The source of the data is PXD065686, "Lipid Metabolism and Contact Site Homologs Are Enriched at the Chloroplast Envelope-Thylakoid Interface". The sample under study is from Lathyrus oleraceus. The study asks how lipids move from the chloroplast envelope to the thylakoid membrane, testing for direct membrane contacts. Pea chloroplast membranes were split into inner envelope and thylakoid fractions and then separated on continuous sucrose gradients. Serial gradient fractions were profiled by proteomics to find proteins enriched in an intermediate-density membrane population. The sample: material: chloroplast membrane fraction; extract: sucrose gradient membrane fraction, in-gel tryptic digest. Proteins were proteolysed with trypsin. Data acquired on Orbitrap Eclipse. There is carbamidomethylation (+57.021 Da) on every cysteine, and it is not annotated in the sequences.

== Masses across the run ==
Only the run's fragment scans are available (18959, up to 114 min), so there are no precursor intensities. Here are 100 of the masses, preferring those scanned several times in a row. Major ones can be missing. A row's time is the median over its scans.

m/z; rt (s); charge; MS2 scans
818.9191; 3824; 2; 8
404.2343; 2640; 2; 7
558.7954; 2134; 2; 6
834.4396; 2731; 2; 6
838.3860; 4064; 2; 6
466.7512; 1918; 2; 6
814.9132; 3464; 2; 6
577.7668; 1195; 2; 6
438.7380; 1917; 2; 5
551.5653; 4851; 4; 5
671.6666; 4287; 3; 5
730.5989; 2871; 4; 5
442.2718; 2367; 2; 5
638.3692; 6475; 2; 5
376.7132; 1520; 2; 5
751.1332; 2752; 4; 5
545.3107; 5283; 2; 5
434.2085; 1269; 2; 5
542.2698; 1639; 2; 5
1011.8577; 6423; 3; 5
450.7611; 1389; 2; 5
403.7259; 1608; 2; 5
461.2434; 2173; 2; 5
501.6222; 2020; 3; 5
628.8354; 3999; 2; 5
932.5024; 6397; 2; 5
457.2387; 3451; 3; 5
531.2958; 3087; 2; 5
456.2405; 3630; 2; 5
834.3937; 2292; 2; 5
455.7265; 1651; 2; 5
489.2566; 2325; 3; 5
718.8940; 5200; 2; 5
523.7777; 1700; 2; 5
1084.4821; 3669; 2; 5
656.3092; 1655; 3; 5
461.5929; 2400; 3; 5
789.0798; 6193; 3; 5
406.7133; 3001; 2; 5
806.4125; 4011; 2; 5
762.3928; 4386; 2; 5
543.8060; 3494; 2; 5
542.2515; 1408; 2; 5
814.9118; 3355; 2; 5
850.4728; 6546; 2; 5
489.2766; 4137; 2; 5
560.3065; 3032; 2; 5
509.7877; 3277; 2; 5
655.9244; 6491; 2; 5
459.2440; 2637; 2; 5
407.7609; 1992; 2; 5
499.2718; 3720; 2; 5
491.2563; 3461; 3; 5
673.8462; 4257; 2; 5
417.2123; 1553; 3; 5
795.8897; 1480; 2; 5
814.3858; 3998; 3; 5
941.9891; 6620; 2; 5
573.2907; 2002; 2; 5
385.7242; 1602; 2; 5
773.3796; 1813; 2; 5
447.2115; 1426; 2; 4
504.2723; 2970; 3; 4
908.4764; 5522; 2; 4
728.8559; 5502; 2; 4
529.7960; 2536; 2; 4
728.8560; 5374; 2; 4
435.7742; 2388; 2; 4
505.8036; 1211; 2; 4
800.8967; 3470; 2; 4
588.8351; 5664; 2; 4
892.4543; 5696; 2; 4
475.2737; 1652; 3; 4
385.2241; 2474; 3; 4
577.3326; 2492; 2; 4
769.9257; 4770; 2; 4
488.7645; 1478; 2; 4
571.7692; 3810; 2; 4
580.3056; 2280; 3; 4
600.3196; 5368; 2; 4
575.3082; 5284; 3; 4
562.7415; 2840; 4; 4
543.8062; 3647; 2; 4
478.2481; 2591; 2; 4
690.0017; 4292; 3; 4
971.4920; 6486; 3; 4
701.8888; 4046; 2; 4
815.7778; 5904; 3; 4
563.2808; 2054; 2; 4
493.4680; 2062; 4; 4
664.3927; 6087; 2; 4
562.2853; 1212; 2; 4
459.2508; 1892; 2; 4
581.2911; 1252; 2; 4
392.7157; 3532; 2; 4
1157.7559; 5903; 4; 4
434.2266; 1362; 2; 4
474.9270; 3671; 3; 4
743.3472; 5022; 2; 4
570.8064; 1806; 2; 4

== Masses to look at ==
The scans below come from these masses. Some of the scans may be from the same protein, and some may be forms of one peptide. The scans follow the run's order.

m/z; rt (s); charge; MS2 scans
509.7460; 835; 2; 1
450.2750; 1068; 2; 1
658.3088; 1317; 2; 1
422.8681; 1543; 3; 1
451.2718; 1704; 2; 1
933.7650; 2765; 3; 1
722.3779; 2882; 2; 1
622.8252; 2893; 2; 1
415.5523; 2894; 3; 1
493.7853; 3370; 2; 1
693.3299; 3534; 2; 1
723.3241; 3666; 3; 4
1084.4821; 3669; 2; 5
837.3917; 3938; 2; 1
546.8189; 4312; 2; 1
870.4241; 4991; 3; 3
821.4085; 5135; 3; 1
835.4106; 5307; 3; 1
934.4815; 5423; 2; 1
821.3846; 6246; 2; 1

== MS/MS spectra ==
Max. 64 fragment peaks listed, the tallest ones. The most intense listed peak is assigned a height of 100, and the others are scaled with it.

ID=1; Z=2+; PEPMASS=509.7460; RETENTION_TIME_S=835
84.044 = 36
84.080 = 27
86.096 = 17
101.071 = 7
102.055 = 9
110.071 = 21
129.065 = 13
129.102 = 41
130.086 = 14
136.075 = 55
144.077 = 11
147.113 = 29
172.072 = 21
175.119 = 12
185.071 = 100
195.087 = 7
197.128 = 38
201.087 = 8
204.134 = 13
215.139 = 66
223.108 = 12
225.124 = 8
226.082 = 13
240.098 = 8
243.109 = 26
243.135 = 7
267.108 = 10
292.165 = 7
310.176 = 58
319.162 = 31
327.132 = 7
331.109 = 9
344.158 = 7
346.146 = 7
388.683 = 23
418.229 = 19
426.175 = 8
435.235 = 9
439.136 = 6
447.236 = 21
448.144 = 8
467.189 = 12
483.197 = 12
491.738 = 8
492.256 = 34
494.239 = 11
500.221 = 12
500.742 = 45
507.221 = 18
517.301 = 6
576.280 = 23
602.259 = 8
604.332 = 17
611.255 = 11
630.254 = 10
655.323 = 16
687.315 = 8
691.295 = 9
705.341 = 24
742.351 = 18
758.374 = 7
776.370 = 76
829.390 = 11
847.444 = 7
Peak labels:
147.113  y1 +K
310.176  y2 +Y
447.236  y3 +H
576.280  y4 +E
388.683  y6++ +AE
243.135  b2 +EL
129.102  y1-H2O
130.086  y1-NH3
292.165  y2-H2O
687.315  y5-H2O
344.158  y5-H2O++
225.124  b2-H2O
102.055  a1
215.139  a2
500.742  prec-H2O++
467.189  AEEH internal
84.044  E-H2O immonium
84.080  K-NH3 immonium
86.096  L/I immonium
110.071  H immonium
136.075  Y immonium
Peptide matches:
1. ELAEEHYK, very strong
Protein: Nucleoside diphosphate kinase 2, chloroplastic (NDPK2, P47923)

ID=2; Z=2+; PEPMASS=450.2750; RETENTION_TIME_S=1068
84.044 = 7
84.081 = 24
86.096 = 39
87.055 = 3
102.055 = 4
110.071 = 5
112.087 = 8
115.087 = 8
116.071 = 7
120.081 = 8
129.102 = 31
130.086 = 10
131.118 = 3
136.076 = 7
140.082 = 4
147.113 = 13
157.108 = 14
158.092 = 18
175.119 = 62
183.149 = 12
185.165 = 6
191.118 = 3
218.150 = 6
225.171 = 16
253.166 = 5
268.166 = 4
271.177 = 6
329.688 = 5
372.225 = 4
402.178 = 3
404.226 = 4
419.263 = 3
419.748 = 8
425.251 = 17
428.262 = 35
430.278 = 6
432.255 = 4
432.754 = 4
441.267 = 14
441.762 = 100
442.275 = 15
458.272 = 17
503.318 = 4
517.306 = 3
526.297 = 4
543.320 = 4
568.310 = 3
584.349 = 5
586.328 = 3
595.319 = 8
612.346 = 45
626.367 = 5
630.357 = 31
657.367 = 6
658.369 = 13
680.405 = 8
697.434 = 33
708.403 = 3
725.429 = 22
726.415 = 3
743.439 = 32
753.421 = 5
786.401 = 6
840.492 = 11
Peak labels:
175.119  y1 +R
442.275  y4 +PGL
543.320  y5 +T
630.357  y6 +S
743.439  y7 +I
372.225  y7++
458.272  b4
612.346  b6 +PG
725.429  b7 +L
157.108  y1-H2O
158.092  y1-NH3
271.177  y2-NH3
425.251  y4-NH3
526.297  y5-NH3
726.415  y7-NH3
253.166  b2-NH3
595.319  b6-NH3
708.403  b7-NH3
430.278  a4
584.349  a6
697.434  a7
441.267  prec-H2O++
441.762  prec-NH3++
268.166  PGL internal
86.096  L/I immonium
112.087  R-NH3 immonium
Peptide matches:
1. RISTPGLR, very strong
Protein: Small ribosomal subunit protein uS8c (rps8, D5MAM5)

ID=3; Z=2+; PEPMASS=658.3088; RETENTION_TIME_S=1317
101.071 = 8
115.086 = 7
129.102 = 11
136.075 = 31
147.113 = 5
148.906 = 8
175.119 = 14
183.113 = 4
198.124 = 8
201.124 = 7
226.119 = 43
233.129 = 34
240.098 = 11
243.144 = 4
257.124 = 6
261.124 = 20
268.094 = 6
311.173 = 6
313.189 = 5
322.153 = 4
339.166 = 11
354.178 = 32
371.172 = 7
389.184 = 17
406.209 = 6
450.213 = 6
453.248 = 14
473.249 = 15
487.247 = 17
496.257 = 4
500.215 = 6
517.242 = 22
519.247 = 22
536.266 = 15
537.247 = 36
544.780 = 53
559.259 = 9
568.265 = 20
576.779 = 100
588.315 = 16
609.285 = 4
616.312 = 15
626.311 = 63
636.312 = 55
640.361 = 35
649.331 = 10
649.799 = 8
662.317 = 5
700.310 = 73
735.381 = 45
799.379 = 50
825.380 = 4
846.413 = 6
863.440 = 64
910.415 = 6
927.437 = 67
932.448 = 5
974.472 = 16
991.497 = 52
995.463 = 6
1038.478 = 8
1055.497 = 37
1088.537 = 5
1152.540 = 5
Peak labels:
175.119  y1 +R
322.153  y2 +M[Oxidation]
450.213  y3 +Q
537.247  y4 +S
700.310  y5 +Y
799.379  y6 +V
927.437  y7 +Q
1055.497  y8 +Q
1152.540  y9 +P
576.779  y9++
261.124  b2 +YP
389.184  b3 +Q
517.242  b4 +Q
616.312  b5 +V
473.249  y4-CH4SO
636.312  y5-CH4SO
735.381  y6-CH4SO
863.440  y7-CH4SO
910.415  y7-NH3
991.497  y8-CH4SO
1038.478  y8-NH3
519.247  y8-H2O++
544.780  y9-CH4SO++
568.265  y9-NH3++
371.172  b3-H2O
500.215  b4-NH3
233.129  a2
588.315  a5
626.311  prec-CH4SO++
649.799  prec-NH3++
198.124  PQ-CO internal
226.119  PQ internal
257.124  QQ internal
354.178  PQQ internal
453.248  PQQV internal
101.071  Q immonium
136.075  Y immonium
Peptide matches:
1. YPQQVYSQM[Oxidation]R, very strong
Protein: Heat shock 70 kDa protein 17 (KIW84_053146, A0A9D4WS67)

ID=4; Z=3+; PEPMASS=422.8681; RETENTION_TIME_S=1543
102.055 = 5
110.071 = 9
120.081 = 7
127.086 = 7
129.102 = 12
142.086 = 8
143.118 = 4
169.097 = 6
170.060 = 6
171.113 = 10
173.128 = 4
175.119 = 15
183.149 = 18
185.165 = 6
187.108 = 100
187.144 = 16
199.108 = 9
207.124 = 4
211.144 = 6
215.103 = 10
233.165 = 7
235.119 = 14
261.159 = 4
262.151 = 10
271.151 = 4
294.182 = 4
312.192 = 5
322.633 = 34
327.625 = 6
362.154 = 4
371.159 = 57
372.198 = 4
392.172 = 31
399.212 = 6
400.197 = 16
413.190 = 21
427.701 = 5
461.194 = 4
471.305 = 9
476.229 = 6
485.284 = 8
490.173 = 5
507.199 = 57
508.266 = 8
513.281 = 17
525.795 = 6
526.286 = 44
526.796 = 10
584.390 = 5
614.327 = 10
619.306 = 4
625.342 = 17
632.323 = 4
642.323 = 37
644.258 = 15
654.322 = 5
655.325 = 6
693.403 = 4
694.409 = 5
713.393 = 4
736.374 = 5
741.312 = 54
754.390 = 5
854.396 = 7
Peak labels:
175.119  y1 +R
392.172  y3 +GC
507.199  y4 +N[Deamidated]
644.258  y5 +H
322.633  y5++
741.312  y6 +P
371.159  y6++
854.396  y7 +L
427.701  y7++
476.229  y8++ +P
215.103  b2 +DV
526.286  b5 +TPL
490.173  y4-NH3
187.108  a2
171.113  TP-CO internal
183.149  PL-CO internal
199.108  TP internal
207.124  PH-CO internal
211.144  PL internal
235.119  PH internal
294.182  TPL-H2O internal
312.192  TPL internal
110.071  H immonium
Peptide matches:
1. DVTPLPHN[Deamidated]GCR, very strong
Protein: Small ribosomal subunit protein uS11c (rps11, P06587)

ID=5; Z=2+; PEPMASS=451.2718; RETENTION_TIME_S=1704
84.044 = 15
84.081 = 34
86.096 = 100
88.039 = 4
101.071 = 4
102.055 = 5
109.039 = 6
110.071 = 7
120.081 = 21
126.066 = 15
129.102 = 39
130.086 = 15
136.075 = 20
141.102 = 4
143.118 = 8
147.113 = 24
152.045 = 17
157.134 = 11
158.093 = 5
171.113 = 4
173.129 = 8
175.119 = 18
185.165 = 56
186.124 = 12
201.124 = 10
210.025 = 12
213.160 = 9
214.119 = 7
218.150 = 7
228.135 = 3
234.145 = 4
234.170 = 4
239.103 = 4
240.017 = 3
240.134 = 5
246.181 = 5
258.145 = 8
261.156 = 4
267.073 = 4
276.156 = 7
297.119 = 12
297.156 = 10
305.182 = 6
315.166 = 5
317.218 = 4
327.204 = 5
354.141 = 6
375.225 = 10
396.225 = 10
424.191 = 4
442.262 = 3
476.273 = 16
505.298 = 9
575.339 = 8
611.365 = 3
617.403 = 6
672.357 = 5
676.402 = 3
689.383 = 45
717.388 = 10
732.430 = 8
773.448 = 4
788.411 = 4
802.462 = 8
Peak labels:
147.113  y1 +K
276.156  y2 +E
375.225  y3 +V
476.273  y4 +T
575.339  y5 +V
689.383  y6 +N
802.462  y7 +I
213.160  b2 +VI
327.204  b3 +N
129.102  y1-H2O
130.086  y1-NH3
258.145  y2-H2O
672.357  y6-NH3
185.165  a2
442.262  prec-H2O++
173.129  VT-CO internal
186.124  NV-CO internal
201.124  VT internal
214.119  NV internal
228.135  IN internal
297.156  NVT-H2O internal
315.166  NVT internal
84.044  E-H2O immonium
84.081  K-NH3 immonium
86.096  L/I immonium
102.055  E immonium
Peptide matches:
1. VINVTVEK, very strong
Protein: Protein EXECUTER 2, chloroplastic (KIW84_053349, A0A9D4WSG1)

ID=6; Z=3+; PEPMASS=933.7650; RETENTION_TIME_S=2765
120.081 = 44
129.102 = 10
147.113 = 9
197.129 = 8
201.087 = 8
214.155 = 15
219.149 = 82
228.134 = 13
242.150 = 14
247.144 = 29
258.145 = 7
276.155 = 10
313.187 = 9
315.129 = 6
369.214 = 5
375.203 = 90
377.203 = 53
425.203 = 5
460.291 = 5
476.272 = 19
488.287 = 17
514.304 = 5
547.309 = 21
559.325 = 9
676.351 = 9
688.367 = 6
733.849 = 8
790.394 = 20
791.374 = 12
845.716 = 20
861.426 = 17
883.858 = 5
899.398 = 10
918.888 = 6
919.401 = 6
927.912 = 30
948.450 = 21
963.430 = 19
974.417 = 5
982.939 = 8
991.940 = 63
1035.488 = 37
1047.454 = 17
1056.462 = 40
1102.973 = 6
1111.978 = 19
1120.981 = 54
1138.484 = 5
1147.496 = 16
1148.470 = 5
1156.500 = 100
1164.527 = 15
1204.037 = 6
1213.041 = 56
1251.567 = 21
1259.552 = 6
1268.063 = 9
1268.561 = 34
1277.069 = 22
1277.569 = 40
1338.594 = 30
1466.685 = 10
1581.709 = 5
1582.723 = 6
Peak labels:
147.113  y1 +K
276.155  y2 +E
377.203  y3 +T
476.272  y4 +V
547.309  y5 +A
676.351  y6 +E
790.394  y7 +N
861.426  y8 +A
948.450  y9 +S
1035.488  y10 +S
1164.527  y11 +E
1251.567  y12 +S
1338.594  y13 +S
1466.685  y14 +K
733.849  y14++
1581.709  y15 +D
791.374  y15++
899.398  y17++ +SE
927.912  y18++ +G
963.430  y19++ +A
991.940  y20++ +G
1056.462  y21++ +E
1120.981  y22++ +E
1156.500  y23++ +A
1213.041  y24++ +L
1277.069  y25++ +Q
247.144  b2 +FV
375.203  b3 +Q
488.287  b4 +L
559.325  b5 +A
688.367  b6 +E
129.102  y1-H2O
258.145  y2-H2O
1147.496  y11-NH3
919.401  y18-NH3++
982.939  y20-H2O++
1047.454  y21-H2O++
1111.978  y22-H2O++
1204.037  y24-H2O++
1268.063  y25-H2O++
1268.561  y25-NH3++
219.149  a2
460.291  a4
201.087  AE internal
214.155  QL-CO internal
228.134  VQ internal
242.150  QL internal
313.187  QLA internal
315.129  ANE internal
120.081  F immonium
1277.569  y25++ isotope
1582.723  y15 isotope
Peptide matches:
1. FVQLAEEGAGSEDKSSESSANEAVTEK, very strong
Protein: RRM domain-containing protein (KIW84_051668, A0A9D4WMP7)

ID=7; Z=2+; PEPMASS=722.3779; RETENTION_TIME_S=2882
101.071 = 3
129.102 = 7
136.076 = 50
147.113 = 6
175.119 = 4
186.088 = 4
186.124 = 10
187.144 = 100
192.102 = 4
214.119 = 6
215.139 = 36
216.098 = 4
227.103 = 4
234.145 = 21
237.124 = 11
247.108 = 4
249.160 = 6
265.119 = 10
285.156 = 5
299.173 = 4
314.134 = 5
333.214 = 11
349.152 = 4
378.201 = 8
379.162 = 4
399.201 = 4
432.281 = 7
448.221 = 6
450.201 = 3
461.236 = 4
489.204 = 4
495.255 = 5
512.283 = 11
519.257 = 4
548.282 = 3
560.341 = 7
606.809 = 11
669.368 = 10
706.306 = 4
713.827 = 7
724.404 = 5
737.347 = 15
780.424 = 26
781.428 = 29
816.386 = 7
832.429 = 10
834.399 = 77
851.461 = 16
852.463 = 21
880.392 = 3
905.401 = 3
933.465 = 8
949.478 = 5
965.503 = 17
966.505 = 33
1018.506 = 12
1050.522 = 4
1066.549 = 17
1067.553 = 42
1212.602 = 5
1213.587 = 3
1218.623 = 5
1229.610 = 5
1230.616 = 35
Peak labels:
147.113  y1 +K
234.145  y2 +S
333.214  y3 +V
432.281  y4 +V
560.341  y5 +Q
780.424  y7 +GY
851.461  y8 +A
965.503  y9 +N
1066.549  y10 +T
1229.610  y11 +Y
215.139  b2 +TL
378.201  b3 +Y
129.102  y1-H2O
461.236  b4-H2O
187.144  a2
186.088  NA internal
216.098  TN internal
237.124  YT-CO internal
247.108  YT-H2O internal
265.119  YT internal
349.152  GYQ internal
379.162  YTN internal
448.221  GYQV internal
450.201  YTNA internal
101.071  Q immonium
136.076  Y immonium
Peptide matches:
1. TLYTNAGYQVVSK, very strong
Protein: N-acetyltransferase domain-containing protein (KIW84_074705, A0A9D4ZYH3)

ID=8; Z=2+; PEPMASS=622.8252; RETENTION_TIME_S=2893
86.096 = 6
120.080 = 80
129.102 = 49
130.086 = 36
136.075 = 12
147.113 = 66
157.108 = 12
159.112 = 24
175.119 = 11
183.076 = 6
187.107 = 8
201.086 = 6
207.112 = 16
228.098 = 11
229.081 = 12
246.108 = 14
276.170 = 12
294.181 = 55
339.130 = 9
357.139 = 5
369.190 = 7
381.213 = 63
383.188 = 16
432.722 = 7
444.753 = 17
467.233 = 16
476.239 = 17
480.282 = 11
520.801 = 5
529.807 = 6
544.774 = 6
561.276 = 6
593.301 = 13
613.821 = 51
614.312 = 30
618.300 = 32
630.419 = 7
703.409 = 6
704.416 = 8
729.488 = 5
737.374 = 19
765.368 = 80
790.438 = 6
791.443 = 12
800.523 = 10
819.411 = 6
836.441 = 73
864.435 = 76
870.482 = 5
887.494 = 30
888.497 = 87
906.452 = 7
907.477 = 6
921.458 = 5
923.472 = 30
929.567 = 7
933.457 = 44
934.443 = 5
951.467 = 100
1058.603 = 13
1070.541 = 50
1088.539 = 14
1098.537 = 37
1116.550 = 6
Peak labels:
147.113  y1 +K
294.181  y2 +F
381.213  y3 +S
480.282  y4 +V
1088.539  y10
544.774  y10++
561.276  b5
618.300  b6 +G
765.368  b7 +F
383.188  b7++
864.435  b8 +V
432.722  b8++
951.467  b9 +S
476.239  b9++
1098.537  b10 +F
129.102  y1-H2O
130.086  y1-NH3
276.170  y2-H2O
933.457  b9-H2O
934.443  b9-NH3
467.233  b9-H2O++
737.374  a7
836.441  a8
923.472  a9
1070.541  a10
613.821  prec-H2O++
614.312  prec-NH3++
159.112  VS-CO internal
187.107  VS internal
120.080  F immonium
136.075  Y immonium
Peptide matches:
1. RPSGYGFVSFK, very strong
Protein: RRM domain-containing protein (KIW84_051668, A0A9D4WMP7)

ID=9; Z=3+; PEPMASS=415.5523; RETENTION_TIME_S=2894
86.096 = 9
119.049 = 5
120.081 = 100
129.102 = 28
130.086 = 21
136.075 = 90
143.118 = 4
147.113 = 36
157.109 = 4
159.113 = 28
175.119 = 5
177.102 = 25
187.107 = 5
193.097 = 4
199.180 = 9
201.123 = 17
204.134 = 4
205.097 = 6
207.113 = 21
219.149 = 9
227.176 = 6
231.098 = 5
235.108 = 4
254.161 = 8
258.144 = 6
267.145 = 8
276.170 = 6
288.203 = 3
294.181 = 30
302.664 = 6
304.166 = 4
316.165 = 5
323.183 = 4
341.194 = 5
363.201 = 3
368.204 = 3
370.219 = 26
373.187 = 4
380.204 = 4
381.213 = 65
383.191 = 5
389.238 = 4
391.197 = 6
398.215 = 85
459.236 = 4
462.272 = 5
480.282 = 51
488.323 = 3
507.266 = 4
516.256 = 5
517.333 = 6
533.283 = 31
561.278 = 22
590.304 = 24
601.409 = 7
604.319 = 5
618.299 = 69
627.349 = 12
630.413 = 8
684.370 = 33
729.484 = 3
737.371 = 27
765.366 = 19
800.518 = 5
The same neutral mass as scan 8, in a different charge state and at about the same time. Shared peaks include scan 8's b5, b6, b7, b7++, y1, y2, y3 and y4.
Peak labels:
147.113  y1 +K
294.181  y2 +F
381.213  y3 +S
480.282  y4 +V
627.349  y5 +F
684.370  y6 +G
254.161  b2 +RP
341.194  b3 +S
398.215  b4 +G
561.278  b5 +Y
618.299  b6 +G
765.366  b7 +F
383.191  b7++
129.102  y1-H2O
130.086  y1-NH3
276.170  y2-H2O
363.201  y3-H2O
462.272  y4-H2O
323.183  b3-H2O
380.204  b4-H2O
370.219  a4
533.283  a5
590.304  a6
737.371  a7
159.113  VS-CO internal
177.102  GF-CO internal
187.107  VS internal
205.097  GF internal
207.113  SF-CO internal
235.108  SF internal
304.166  GFV internal
391.197  GFVS internal
120.081  F immonium
136.075  Y immonium
Peptide matches:
1. RPSGYGFVSFK, very strong
Protein: RRM domain-containing protein (KIW84_051668, A0A9D4WMP7)

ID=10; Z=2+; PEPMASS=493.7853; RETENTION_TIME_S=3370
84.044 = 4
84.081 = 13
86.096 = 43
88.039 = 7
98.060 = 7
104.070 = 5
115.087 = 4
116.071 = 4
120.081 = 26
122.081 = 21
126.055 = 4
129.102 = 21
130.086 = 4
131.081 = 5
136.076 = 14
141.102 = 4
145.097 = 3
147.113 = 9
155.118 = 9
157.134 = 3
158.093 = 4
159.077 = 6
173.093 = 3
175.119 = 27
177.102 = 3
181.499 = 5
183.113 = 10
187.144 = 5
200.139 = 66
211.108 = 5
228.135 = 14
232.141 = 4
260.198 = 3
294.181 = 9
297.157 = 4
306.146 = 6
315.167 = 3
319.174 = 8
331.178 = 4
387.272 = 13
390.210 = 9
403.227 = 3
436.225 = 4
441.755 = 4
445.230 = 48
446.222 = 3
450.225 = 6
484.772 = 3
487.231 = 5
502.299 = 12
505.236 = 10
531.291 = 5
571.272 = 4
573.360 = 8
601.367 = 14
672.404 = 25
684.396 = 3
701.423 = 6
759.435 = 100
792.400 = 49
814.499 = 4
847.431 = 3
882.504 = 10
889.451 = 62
Peak labels:
175.119  y1 +R
387.272  y3 +LV
502.299  y4 +D
601.367  y5 +V
672.404  y6 +A
759.435  y7 +S
228.135  b2 +NL
315.167  b3 +S
158.093  y1-NH3
211.108  b2-NH3
297.157  b3-H2O
200.139  a2
131.081  SA-CO internal
159.077  SA internal
86.096  L/I immonium
88.039  D immonium
Peptide matches:
1. NLSAVDLVR, very strong
Protein: Glutamyl-tRNA(Gln) amidotransferase subunit A, chloroplastic/mitochondrial (GATA, A0A9D4WUS3)

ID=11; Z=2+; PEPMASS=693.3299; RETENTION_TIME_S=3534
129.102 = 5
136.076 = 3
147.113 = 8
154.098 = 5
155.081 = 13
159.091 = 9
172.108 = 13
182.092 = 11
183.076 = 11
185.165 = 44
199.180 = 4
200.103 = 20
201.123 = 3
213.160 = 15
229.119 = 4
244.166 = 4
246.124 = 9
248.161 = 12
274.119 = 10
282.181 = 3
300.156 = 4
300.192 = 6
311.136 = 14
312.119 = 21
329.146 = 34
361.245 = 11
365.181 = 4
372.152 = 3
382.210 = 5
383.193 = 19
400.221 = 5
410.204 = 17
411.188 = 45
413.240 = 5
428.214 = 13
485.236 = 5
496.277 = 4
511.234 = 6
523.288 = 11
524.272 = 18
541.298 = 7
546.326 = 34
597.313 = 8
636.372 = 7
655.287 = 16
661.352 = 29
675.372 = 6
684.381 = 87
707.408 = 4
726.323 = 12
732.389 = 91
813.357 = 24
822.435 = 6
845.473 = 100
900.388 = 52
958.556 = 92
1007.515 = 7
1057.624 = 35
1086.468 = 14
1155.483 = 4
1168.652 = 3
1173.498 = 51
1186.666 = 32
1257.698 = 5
Peak labels:
147.113  y1 +K
511.234  y4 +CGF
655.287  y6 +GS
726.323  y7 +A
813.357  y8 +S
900.388  y9 +S
1086.468  y10 +W
1173.498  y11 +S
213.160  b2 +VI
300.192  b3 +S
129.102  y1-H2O
1155.483  y11-H2O
282.181  b3-H2O
185.165  a2
159.091  W immonium
Peptide matches:
1. VISWSSAGSCGFK, very strong
Protein: Small ribosomal subunit protein uS11c (rps11, P06587)
Likely also present: QAEVLLADGQLTK/2 at m/z 693.39, with b2 200.103, y2 248.161, b3 329.146, y3 361.245, b4 428.214, b5 541.298, y5 546.326, y6 661.352, y7 732.389, y8 845.473, y9 958.556, y10 1057.624, y11 1186.666, y12 1257.698

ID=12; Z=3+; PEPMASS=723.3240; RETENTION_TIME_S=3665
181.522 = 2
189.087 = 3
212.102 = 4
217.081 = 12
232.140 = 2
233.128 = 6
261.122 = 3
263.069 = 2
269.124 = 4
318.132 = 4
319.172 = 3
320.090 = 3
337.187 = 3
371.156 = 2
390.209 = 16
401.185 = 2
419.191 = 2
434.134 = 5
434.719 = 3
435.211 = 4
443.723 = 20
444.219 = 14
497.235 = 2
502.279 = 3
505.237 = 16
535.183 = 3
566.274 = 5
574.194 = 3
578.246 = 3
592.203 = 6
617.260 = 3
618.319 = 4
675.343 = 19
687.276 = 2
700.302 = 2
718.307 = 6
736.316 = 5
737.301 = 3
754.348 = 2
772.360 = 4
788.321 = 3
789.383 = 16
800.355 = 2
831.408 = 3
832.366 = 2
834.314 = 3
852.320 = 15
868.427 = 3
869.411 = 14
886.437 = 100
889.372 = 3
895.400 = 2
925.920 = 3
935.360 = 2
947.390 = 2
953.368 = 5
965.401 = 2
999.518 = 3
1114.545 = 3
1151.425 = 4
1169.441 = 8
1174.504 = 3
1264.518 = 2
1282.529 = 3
Peak labels:
232.140  y2 +GR
319.172  y3 +S
390.209  y4 +A
505.237  y5 +D
618.319  y6 +L
675.343  y7 +G
789.383  y8 +N
886.437  y9 +P
443.723  y9++
999.518  y10 +L
1114.545  y11 +D
925.920  y19++
217.081  b2 +TD
318.132  b3 +T
578.246  b5 +PY
736.316  b7 +GT
1169.441  b12
1282.529  b13 +L
772.360  y8-NH3
868.427  y9-H2O
869.411  y9-NH3
434.719  y9-H2O++
435.211  y9-NH3++
617.260  b6-H2O
718.307  b7-H2O
889.372  b10-H2O
1151.425  b12-H2O
1264.518  b13-H2O
189.087  a2
212.102  PN internal
233.128  PY-CO internal
261.122  PY internal
263.069  M[Oxidation]D internal
269.124  PNG internal
320.090  GM[Oxidation]D internal
419.191  TPYG internal
497.235  PNGLD internal
Peptide matches:
1. TDTPYGTGGGM[Oxidation]DLPNGLDASGR, very strong
Protein: Photosystem II 10 kDa polypeptide, chloroplastic (KIW84_010153, A0A9D5BDU1)

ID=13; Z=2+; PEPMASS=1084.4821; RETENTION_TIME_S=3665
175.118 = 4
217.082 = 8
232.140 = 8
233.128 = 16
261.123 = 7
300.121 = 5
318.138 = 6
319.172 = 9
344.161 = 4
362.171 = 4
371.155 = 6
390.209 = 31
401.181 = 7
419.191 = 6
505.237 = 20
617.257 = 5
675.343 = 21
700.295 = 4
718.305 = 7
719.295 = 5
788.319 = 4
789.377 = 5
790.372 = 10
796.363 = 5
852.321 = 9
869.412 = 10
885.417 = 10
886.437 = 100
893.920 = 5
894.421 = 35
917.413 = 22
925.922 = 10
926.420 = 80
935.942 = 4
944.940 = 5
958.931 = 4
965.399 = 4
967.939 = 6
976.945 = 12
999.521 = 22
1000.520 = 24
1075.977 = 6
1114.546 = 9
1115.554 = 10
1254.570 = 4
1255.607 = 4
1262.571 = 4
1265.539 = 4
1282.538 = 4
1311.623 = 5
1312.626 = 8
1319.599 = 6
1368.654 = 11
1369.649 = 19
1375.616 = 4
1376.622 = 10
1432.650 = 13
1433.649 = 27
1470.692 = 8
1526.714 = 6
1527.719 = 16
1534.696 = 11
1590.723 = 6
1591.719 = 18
Same neutral mass as scan 12, in a different charge state and at about the same time. Shared peaks include that scan's y4, y5, y7, y8, y9, y10, y11 and y19++.
Peak labels:
175.118  y1 +R
232.140  y2 +G
319.172  y3 +S
390.209  y4 +A
505.237  y5 +D
675.343  y7 +GL
789.377  y8 +N
886.437  y9 +P
999.521  y10 +L
1114.546  y11 +D
1375.616  y14 +GGM[Oxidation]
1432.650  y15 +G
1590.723  y17 +GT
925.922  y19++ +PY
217.082  b2 +TD
1282.538  b13
869.412  y9-NH3
1311.623  y14-CH4SO
1368.654  y15-CH4SO
1526.714  y17-CH4SO
893.920  y19-CH4SO++
917.413  y19-NH3++
967.939  y20-NH3++
300.121  b3-H2O
617.257  b6-H2O
718.305  b7-H2O
1075.977  prec-NH3++
233.128  PY-CO internal
261.123  PY internal
344.161  TPY-H2O internal
362.171  TPY internal
419.191  TPYG internal
1000.520  y10 isotope
1115.554  y11 isotope
Peptide matches:
1. TDTPYGTGGGM[Oxidation]DLPNGLDASGR, very strong
Protein: Photosystem II 10 kDa polypeptide, chloroplastic (KIW84_010153, A0A9D5BDU1)

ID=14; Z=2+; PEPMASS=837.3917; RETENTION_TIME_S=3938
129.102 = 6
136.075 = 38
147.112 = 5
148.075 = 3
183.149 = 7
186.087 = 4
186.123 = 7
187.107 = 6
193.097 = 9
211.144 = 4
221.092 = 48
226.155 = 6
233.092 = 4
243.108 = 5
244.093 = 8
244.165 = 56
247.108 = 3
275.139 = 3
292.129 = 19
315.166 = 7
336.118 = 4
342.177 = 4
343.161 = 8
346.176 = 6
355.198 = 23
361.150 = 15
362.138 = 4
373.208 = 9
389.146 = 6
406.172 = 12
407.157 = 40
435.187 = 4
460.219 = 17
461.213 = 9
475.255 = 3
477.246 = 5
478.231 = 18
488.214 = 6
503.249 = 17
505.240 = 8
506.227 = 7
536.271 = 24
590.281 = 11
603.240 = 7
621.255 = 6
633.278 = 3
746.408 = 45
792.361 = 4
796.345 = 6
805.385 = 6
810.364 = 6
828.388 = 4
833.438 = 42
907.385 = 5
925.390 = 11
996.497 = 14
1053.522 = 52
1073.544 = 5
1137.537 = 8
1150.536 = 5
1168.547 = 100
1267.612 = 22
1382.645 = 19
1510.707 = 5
Peak labels:
147.112  y1 +K
244.165  y2 +P
373.208  y3 +E
536.271  y4 +Y
746.408  y6 +PI
833.438  y7 +S
996.497  y8 +Y
1053.522  y9 +G
1168.547  y10 +D
1267.612  y11 +V
1382.645  y12 +N[Deamidated]
1510.707  y14 +GA
221.092  b2 +YG
292.129  b3 +A
407.157  b4 +N[Deamidated]
506.227  b5 +V
621.255  b6 +D
129.102  y1-H2O
226.155  y2-H2O
355.198  y3-H2O
1150.536  y10-H2O
389.146  b4-H2O
488.214  b5-H2O
603.240  b6-H2O
193.097  a2
478.231  a5
828.388  prec-H2O++
183.149  PI-CO internal
211.144  PI internal
244.093  GAN[Deamidated] internal
336.118  DGY internal
343.161  GAN[Deamidated]V internal
435.187  VDGY internal
503.249  PIYE internal
136.075  Y immonium
Peptide matches:
1. YGAN[Deamidated]VDGYSPIYEPK, very strong
Protein: Photosystem II 10 kDa polypeptide, chloroplastic (KIW84_010153, A0A9D5BDU1)

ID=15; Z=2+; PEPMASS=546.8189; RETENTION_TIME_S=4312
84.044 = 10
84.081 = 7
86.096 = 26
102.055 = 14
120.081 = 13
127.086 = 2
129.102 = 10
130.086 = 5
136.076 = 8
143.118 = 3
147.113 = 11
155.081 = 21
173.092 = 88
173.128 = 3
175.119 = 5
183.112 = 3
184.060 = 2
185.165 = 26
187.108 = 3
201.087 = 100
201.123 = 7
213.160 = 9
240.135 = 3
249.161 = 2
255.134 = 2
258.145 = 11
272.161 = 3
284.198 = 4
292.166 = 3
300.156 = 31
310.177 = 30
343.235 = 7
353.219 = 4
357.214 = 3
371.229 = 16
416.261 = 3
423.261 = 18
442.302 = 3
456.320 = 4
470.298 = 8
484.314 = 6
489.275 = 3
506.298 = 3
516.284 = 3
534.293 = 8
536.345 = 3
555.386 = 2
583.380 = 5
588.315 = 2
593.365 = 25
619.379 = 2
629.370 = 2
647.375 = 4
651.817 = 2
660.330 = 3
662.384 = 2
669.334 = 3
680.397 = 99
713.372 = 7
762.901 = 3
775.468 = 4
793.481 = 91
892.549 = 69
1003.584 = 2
Peak labels:
147.113  y1 +K
310.177  y2 +Y
423.261  y3 +L
536.345  y4 +L
593.365  y5 +G
680.397  y6 +S
793.481  y7 +L
892.549  y8 +V
201.087  b2 +AE
300.156  b3 +V
129.102  y1-H2O
130.086  y1-NH3
292.166  y2-H2O
662.384  y6-H2O
775.468  y7-H2O
1003.584  y9-H2O
173.092  a2
272.161  a3
173.128  LS-CO internal
183.112  LS-H2O internal
185.165  VL-CO internal
201.123  LS internal
213.160  VL internal
240.135  LSG-H2O internal
258.145  LSG internal
284.198  GLL internal
357.214  VLSG internal
371.229  LSGL internal
84.044  E-H2O immonium
84.081  K-NH3 immonium
86.096  L/I immonium
102.055  E immonium
136.076  Y immonium
Peptide matches:
1. AEVLSGLLYK, very strong
Protein: N-acetyltransferase domain-containing protein (KIW84_074705, A0A9D4ZYH3)

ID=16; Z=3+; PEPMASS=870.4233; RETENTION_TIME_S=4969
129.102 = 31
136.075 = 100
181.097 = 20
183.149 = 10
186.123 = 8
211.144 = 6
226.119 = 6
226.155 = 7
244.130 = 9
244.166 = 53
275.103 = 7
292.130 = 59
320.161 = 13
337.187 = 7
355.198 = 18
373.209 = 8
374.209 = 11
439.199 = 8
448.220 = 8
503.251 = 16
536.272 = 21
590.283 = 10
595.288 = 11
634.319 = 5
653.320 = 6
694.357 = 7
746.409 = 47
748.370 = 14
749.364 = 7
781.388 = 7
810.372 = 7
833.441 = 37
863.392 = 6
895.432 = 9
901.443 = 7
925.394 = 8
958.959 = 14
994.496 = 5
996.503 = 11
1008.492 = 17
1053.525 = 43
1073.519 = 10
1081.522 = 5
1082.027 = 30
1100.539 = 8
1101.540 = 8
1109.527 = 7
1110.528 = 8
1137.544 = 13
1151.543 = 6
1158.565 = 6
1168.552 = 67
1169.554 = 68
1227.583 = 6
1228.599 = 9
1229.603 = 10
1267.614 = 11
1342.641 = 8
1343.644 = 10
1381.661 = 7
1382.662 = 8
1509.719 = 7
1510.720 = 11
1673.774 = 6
Compared with scan 14, the neutral mass is about 935.48 Da heavier. Recurring here: scan 14's y3, y4, y6, y7, y8, y9, y10 and y11. Moved by the same mass: that scan's b4 to 1342.641 (b12 here).
Peak labels:
244.166  y2 +PK
373.209  y3 +E
536.272  y4 +Y
746.409  y6 +PI
833.441  y7 +S
996.503  y8 +Y
1053.525  y9 +G
1168.552  y10 +D
1267.614  y11 +V
634.319  y11++
1381.661  y12 +N
1509.719  y14 +GA
1081.522  y19++
320.161  b3 +GVY
448.220  b4 +Q
595.288  b5 +F
694.357  b6 +V
1100.539  b9 +DKY
1228.599  b11 +GA
1342.641  b12 +N
226.155  y2-H2O
355.198  y3-H2O
1110.528  b20-NH3++
129.102  a2
183.149  PI-CO internal
211.144  PI internal
244.130  DK internal
292.130  YQ internal
374.209  PIY internal
439.199  YQF internal
503.251  PIYE internal
136.075  Y immonium
1101.540  b9 isotope
1169.554  y10 isotope
1229.603  b11 isotope
1343.644  b12 isotope
1382.662  y12 isotope
1510.720  y14 isotope
Peptide matches:
1. GVYQFVDKYGANVDGYSPIYEPK, very strong
Protein: Photosystem II 10 kDa polypeptide, chloroplastic (KIW84_010153, A0A9D5BDU1)

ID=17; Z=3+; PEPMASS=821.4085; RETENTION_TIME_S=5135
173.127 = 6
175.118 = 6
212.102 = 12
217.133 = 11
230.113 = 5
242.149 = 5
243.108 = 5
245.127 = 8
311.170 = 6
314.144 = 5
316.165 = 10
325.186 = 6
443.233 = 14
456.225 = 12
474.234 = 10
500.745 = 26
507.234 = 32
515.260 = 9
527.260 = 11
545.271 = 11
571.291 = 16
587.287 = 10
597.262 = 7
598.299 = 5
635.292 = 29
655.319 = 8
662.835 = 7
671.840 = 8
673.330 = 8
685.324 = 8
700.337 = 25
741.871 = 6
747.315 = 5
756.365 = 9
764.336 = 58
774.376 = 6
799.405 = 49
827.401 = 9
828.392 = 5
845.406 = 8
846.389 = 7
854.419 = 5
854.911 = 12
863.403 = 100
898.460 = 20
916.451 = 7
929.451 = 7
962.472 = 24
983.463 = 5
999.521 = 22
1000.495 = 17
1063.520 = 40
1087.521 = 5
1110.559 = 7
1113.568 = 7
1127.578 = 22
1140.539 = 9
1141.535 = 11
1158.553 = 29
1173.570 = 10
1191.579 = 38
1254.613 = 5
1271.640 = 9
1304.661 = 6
Peak labels:
175.118  y1 +R
507.234  y4 +GM[Oxidation]Q
635.292  y5 +Q
764.336  y6 +E
863.403  y7 +V
962.472  y8 +V
1063.520  y9 +T
1191.579  y10 +Q
1304.661  y11 +I
474.234  b5
545.271  b6 +A
673.330  b7 +Q
774.376  b8 +T
845.406  b9 +A
916.451  b10 +A
1087.521  b12 +GN
1158.553  b13 +A
1271.640  b14 +I
443.233  y4-CH4SO
571.291  y5-CH4SO
700.337  y6-CH4SO
747.315  y6-NH3
799.405  y7-CH4SO
999.521  y9-CH4SO
1127.578  y10-CH4SO
1173.570  y10-H2O
587.287  y10-H2O++
456.225  b5-H2O
527.260  b6-H2O
655.319  b7-H2O
756.365  b8-H2O
827.401  b9-H2O
828.392  b9-NH3
1140.539  b13-H2O
1141.535  b13-NH3
1254.613  b14-NH3
212.102  QT-H2O internal
217.133  PF-CO internal
230.113  QT internal
242.149  IQ internal
243.108  AGN internal
245.127  PF internal
314.144  AAGN internal
316.165  PFA internal
515.260  PFAAQ internal
Peptide matches:
1. GTPFAAQTAAGNAIQTVVEQGM[Oxidation]QR, very strong
Protein: Small ribosomal subunit protein uS11c (rps11, P06587)

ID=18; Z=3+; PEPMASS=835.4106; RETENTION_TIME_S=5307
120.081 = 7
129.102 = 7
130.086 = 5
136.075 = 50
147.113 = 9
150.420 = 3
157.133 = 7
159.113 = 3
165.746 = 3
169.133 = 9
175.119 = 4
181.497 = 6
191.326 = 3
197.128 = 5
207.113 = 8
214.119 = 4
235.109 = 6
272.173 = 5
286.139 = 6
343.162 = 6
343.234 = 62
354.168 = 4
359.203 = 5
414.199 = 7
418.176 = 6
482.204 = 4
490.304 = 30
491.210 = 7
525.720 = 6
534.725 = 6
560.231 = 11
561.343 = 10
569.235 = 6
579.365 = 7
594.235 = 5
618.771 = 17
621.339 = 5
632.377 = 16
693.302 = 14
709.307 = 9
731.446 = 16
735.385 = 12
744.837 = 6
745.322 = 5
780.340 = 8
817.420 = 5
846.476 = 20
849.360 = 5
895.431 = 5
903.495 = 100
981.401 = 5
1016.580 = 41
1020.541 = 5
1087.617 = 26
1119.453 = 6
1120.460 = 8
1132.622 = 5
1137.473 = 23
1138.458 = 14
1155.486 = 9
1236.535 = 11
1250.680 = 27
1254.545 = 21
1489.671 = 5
Peak labels:
147.113  y1 +K
343.234  y3 +PV
490.304  y4 +F
561.343  y5 +A
632.377  y6 +A
731.446  y7 +V
846.476  y8 +D
903.495  y9 +G
1016.580  y10 +I
1087.617  y11 +A
1250.680  y12 +Y
214.119  b2 +VN
418.176  b4 +GM[Oxidation]
693.302  b6 +FQ
780.340  b7 +S
1155.486  b11
1254.545  b12 +V
129.102  y1-H2O
130.086  y1-NH3
849.360  b8-H2O
1137.473  b11-H2O
1138.458  b11-NH3
1236.535  b12-H2O
169.133  PV-CO internal
197.128  PV internal
207.113  YA-CO internal
235.109  YA internal
286.139  IGD internal
343.162  GDVA internal
120.081  F immonium
136.075  Y immonium
Peptide matches:
1. VNGM[Oxidation]FQSSNSSVYAIGDVAAFPVK, very strong
Protein: monodehydroascorbate reductase (NADH) (KIW84_035069, A0A9D5B5F5)

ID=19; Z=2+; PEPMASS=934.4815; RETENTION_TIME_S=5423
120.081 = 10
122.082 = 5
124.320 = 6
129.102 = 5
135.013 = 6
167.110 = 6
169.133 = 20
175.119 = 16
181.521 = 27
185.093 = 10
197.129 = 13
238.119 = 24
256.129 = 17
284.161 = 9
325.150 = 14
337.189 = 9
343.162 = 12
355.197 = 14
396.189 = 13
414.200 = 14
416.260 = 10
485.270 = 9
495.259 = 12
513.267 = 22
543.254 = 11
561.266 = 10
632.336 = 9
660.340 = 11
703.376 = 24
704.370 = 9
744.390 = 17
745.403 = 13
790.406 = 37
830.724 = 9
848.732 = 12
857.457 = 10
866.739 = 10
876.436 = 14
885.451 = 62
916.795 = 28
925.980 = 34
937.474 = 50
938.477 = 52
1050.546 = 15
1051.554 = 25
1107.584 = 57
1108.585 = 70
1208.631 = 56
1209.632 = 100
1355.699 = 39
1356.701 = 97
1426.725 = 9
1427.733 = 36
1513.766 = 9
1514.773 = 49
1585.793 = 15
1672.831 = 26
Peak labels:
175.119  y1 +R
416.260  y4 +VAA
703.376  y7 +GTE
790.406  y8 +S
937.474  y9 +F
1107.584  y11 +GL
1208.631  y12 +T
1355.699  y13 +F
1426.725  y14 +A
1513.766  y15 +S
197.129  b2 +VP
284.161  b3 +S
355.197  b4 +A
513.267  b6 +SA
660.340  b7 +F
876.436  y18-NH3++
337.189  b4-H2O
495.259  b6-H2O
169.133  a2
485.270  a6
925.980  prec-NH3++
238.119  PSA-H2O internal
256.129  PSA internal
343.162  PSAS internal
414.200  PSASA internal
561.266  PSASAF internal
120.081  F immonium
938.477  y9 isotope
1108.585  y11 isotope
Peptide matches:
1. VPSASAFTGLFSGTEVAAR, very strong
Protein: Uncharacterized protein (KIW84_062524, A0A9D4W7T9)

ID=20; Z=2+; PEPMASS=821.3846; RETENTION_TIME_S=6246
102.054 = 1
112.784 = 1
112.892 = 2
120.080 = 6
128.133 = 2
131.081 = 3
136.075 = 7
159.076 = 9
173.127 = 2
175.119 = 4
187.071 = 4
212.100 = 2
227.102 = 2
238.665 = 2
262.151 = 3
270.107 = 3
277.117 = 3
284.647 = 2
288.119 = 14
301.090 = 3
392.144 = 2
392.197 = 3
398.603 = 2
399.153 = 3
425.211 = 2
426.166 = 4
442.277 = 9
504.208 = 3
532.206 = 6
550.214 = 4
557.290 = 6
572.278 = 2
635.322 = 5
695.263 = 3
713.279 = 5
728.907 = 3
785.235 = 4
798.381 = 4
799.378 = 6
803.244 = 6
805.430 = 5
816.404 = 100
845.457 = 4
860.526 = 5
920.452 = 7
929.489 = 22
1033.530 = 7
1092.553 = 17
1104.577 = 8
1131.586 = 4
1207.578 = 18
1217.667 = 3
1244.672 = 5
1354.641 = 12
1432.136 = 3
Peak labels:
175.119  y1 +R
262.151  y2 +S
425.211  y3 +Y
572.278  y4 +F
816.404  y6 +PF
929.489  y7 +I
1092.553  y8 +Y
1207.578  y9 +D
1354.641  y10 +F
159.076  b2 +TG
288.119  b3 +E
550.214  b5 +FD
713.279  b6 +Y
799.378  y6-NH3
270.107  b3-H2O
532.206  b5-H2O
695.263  b6-H2O
131.081  a2
187.071  GE internal
277.117  EF internal
392.144  EFD internal
392.197  PFF internal
426.166  FDY internal
102.054  E immonium
120.080  F immonium
136.075  Y immonium
Peptide matches:
1. TGEFDYIPFFYSR, very strong
Protein: monodehydroascorbate reductase (NADH) (KIW84_035069, A0A9D5B5F5)

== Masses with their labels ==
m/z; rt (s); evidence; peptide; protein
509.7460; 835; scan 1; ELAEEHYK; NDPK2
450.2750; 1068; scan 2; RISTPGLR; rps8
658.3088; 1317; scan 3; YPQQVYSQM[Oxidation]R; Heat shock 70 kDa protein 17 (A0A9D4WS67)
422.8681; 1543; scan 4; DVTPLPHN[Deamidated]GCR; rps11
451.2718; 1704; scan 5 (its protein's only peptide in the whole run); VINVTVEK; Protein EXECUTER 2, chloroplastic (A0A9D4WSG1) (rests on one peptide)
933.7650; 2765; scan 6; FVQLAEEGAGSEDKSSESSANEAVTEK; RRM domain-containing protein (A0A9D4WMP7)
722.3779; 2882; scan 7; TLYTNAGYQVVSK; N-acetyltransferase domain-containing protein (A0A9D4ZYH3)
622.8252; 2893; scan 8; RPSGYGFVSFK; RRM domain-containing protein (A0A9D4WMP7)
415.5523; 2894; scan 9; RPSGYGFVSFK; RRM domain-containing protein (A0A9D4WMP7)
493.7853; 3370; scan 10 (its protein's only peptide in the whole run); NLSAVDLVR; GATA (rests on one peptide)
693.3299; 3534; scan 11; VISWSSAGSCGFK; rps11
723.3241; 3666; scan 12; TDTPYGTGGGM[Oxidation]DLPNGLDASGR; Photosystem II 10 kDa polypeptide, chloroplastic (A0A9D5BDU1)
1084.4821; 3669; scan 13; TDTPYGTGGGM[Oxidation]DLPNGLDASGR; Photosystem II 10 kDa polypeptide, chloroplastic (A0A9D5BDU1)
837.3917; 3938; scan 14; YGAN[Deamidated]VDGYSPIYEPK; Photosystem II 10 kDa polypeptide, chloroplastic (A0A9D5BDU1)
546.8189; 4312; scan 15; AEVLSGLLYK; N-acetyltransferase domain-containing protein (A0A9D4ZYH3)
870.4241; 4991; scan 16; GVYQFVDKYGANVDGYSPIYEPK; Photosystem II 10 kDa polypeptide, chloroplastic (A0A9D5BDU1)
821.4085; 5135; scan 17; GTPFAAQTAAGNAIQTVVEQGM[Oxidation]QR; rps11
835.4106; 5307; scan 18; VNGM[Oxidation]FQSSNSSVYAIGDVAAFPVK; monodehydroascorbate reductase (NADH) (A0A9D5B5F5)
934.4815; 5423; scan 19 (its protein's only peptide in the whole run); VPSASAFTGLFSGTEVAAR; Uncharacterized protein (A0A9D4W7T9) (rests on one peptide)
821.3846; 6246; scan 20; TGEFDYIPFFYSR; monodehydroascorbate reductase (NADH) (A0A9D5B5F5)

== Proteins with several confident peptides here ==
- Scans 4, 11 and 17: 3 peptides of Small ribosomal subunit protein uS11c (rps11, P06587). These scans cover residues 50-62, 67-90 and 121-131 of its 138 residues.
- Scans 6, 8 and 9: 2 peptides of RRM domain-containing protein (KIW84_051668, A0A9D4WMP7). These scans cover residues 229-239 and 269-295 of its 297 residues.
- Scans 7 and 15: 2 peptides of N-acetyltransferase domain-containing protein (KIW84_074705, A0A9D4ZYH3). These scans cover residues 133-142 and 241-253 of its 278 residues.
- Scans 12, 13, 14 and 16: 3 peptides of Photosystem II 10 kDa polypeptide, chloroplastic (KIW84_010153, A0A9D5BDU1). These scans cover residues 45-66 and 72-94 of its 210 residues.
- Scans 18 and 20: 2 peptides of monodehydroascorbate reductase (NADH) (KIW84_035069, A0A9D5B5F5). These scans cover residues 280-303 and 334-346 of its 483 residues.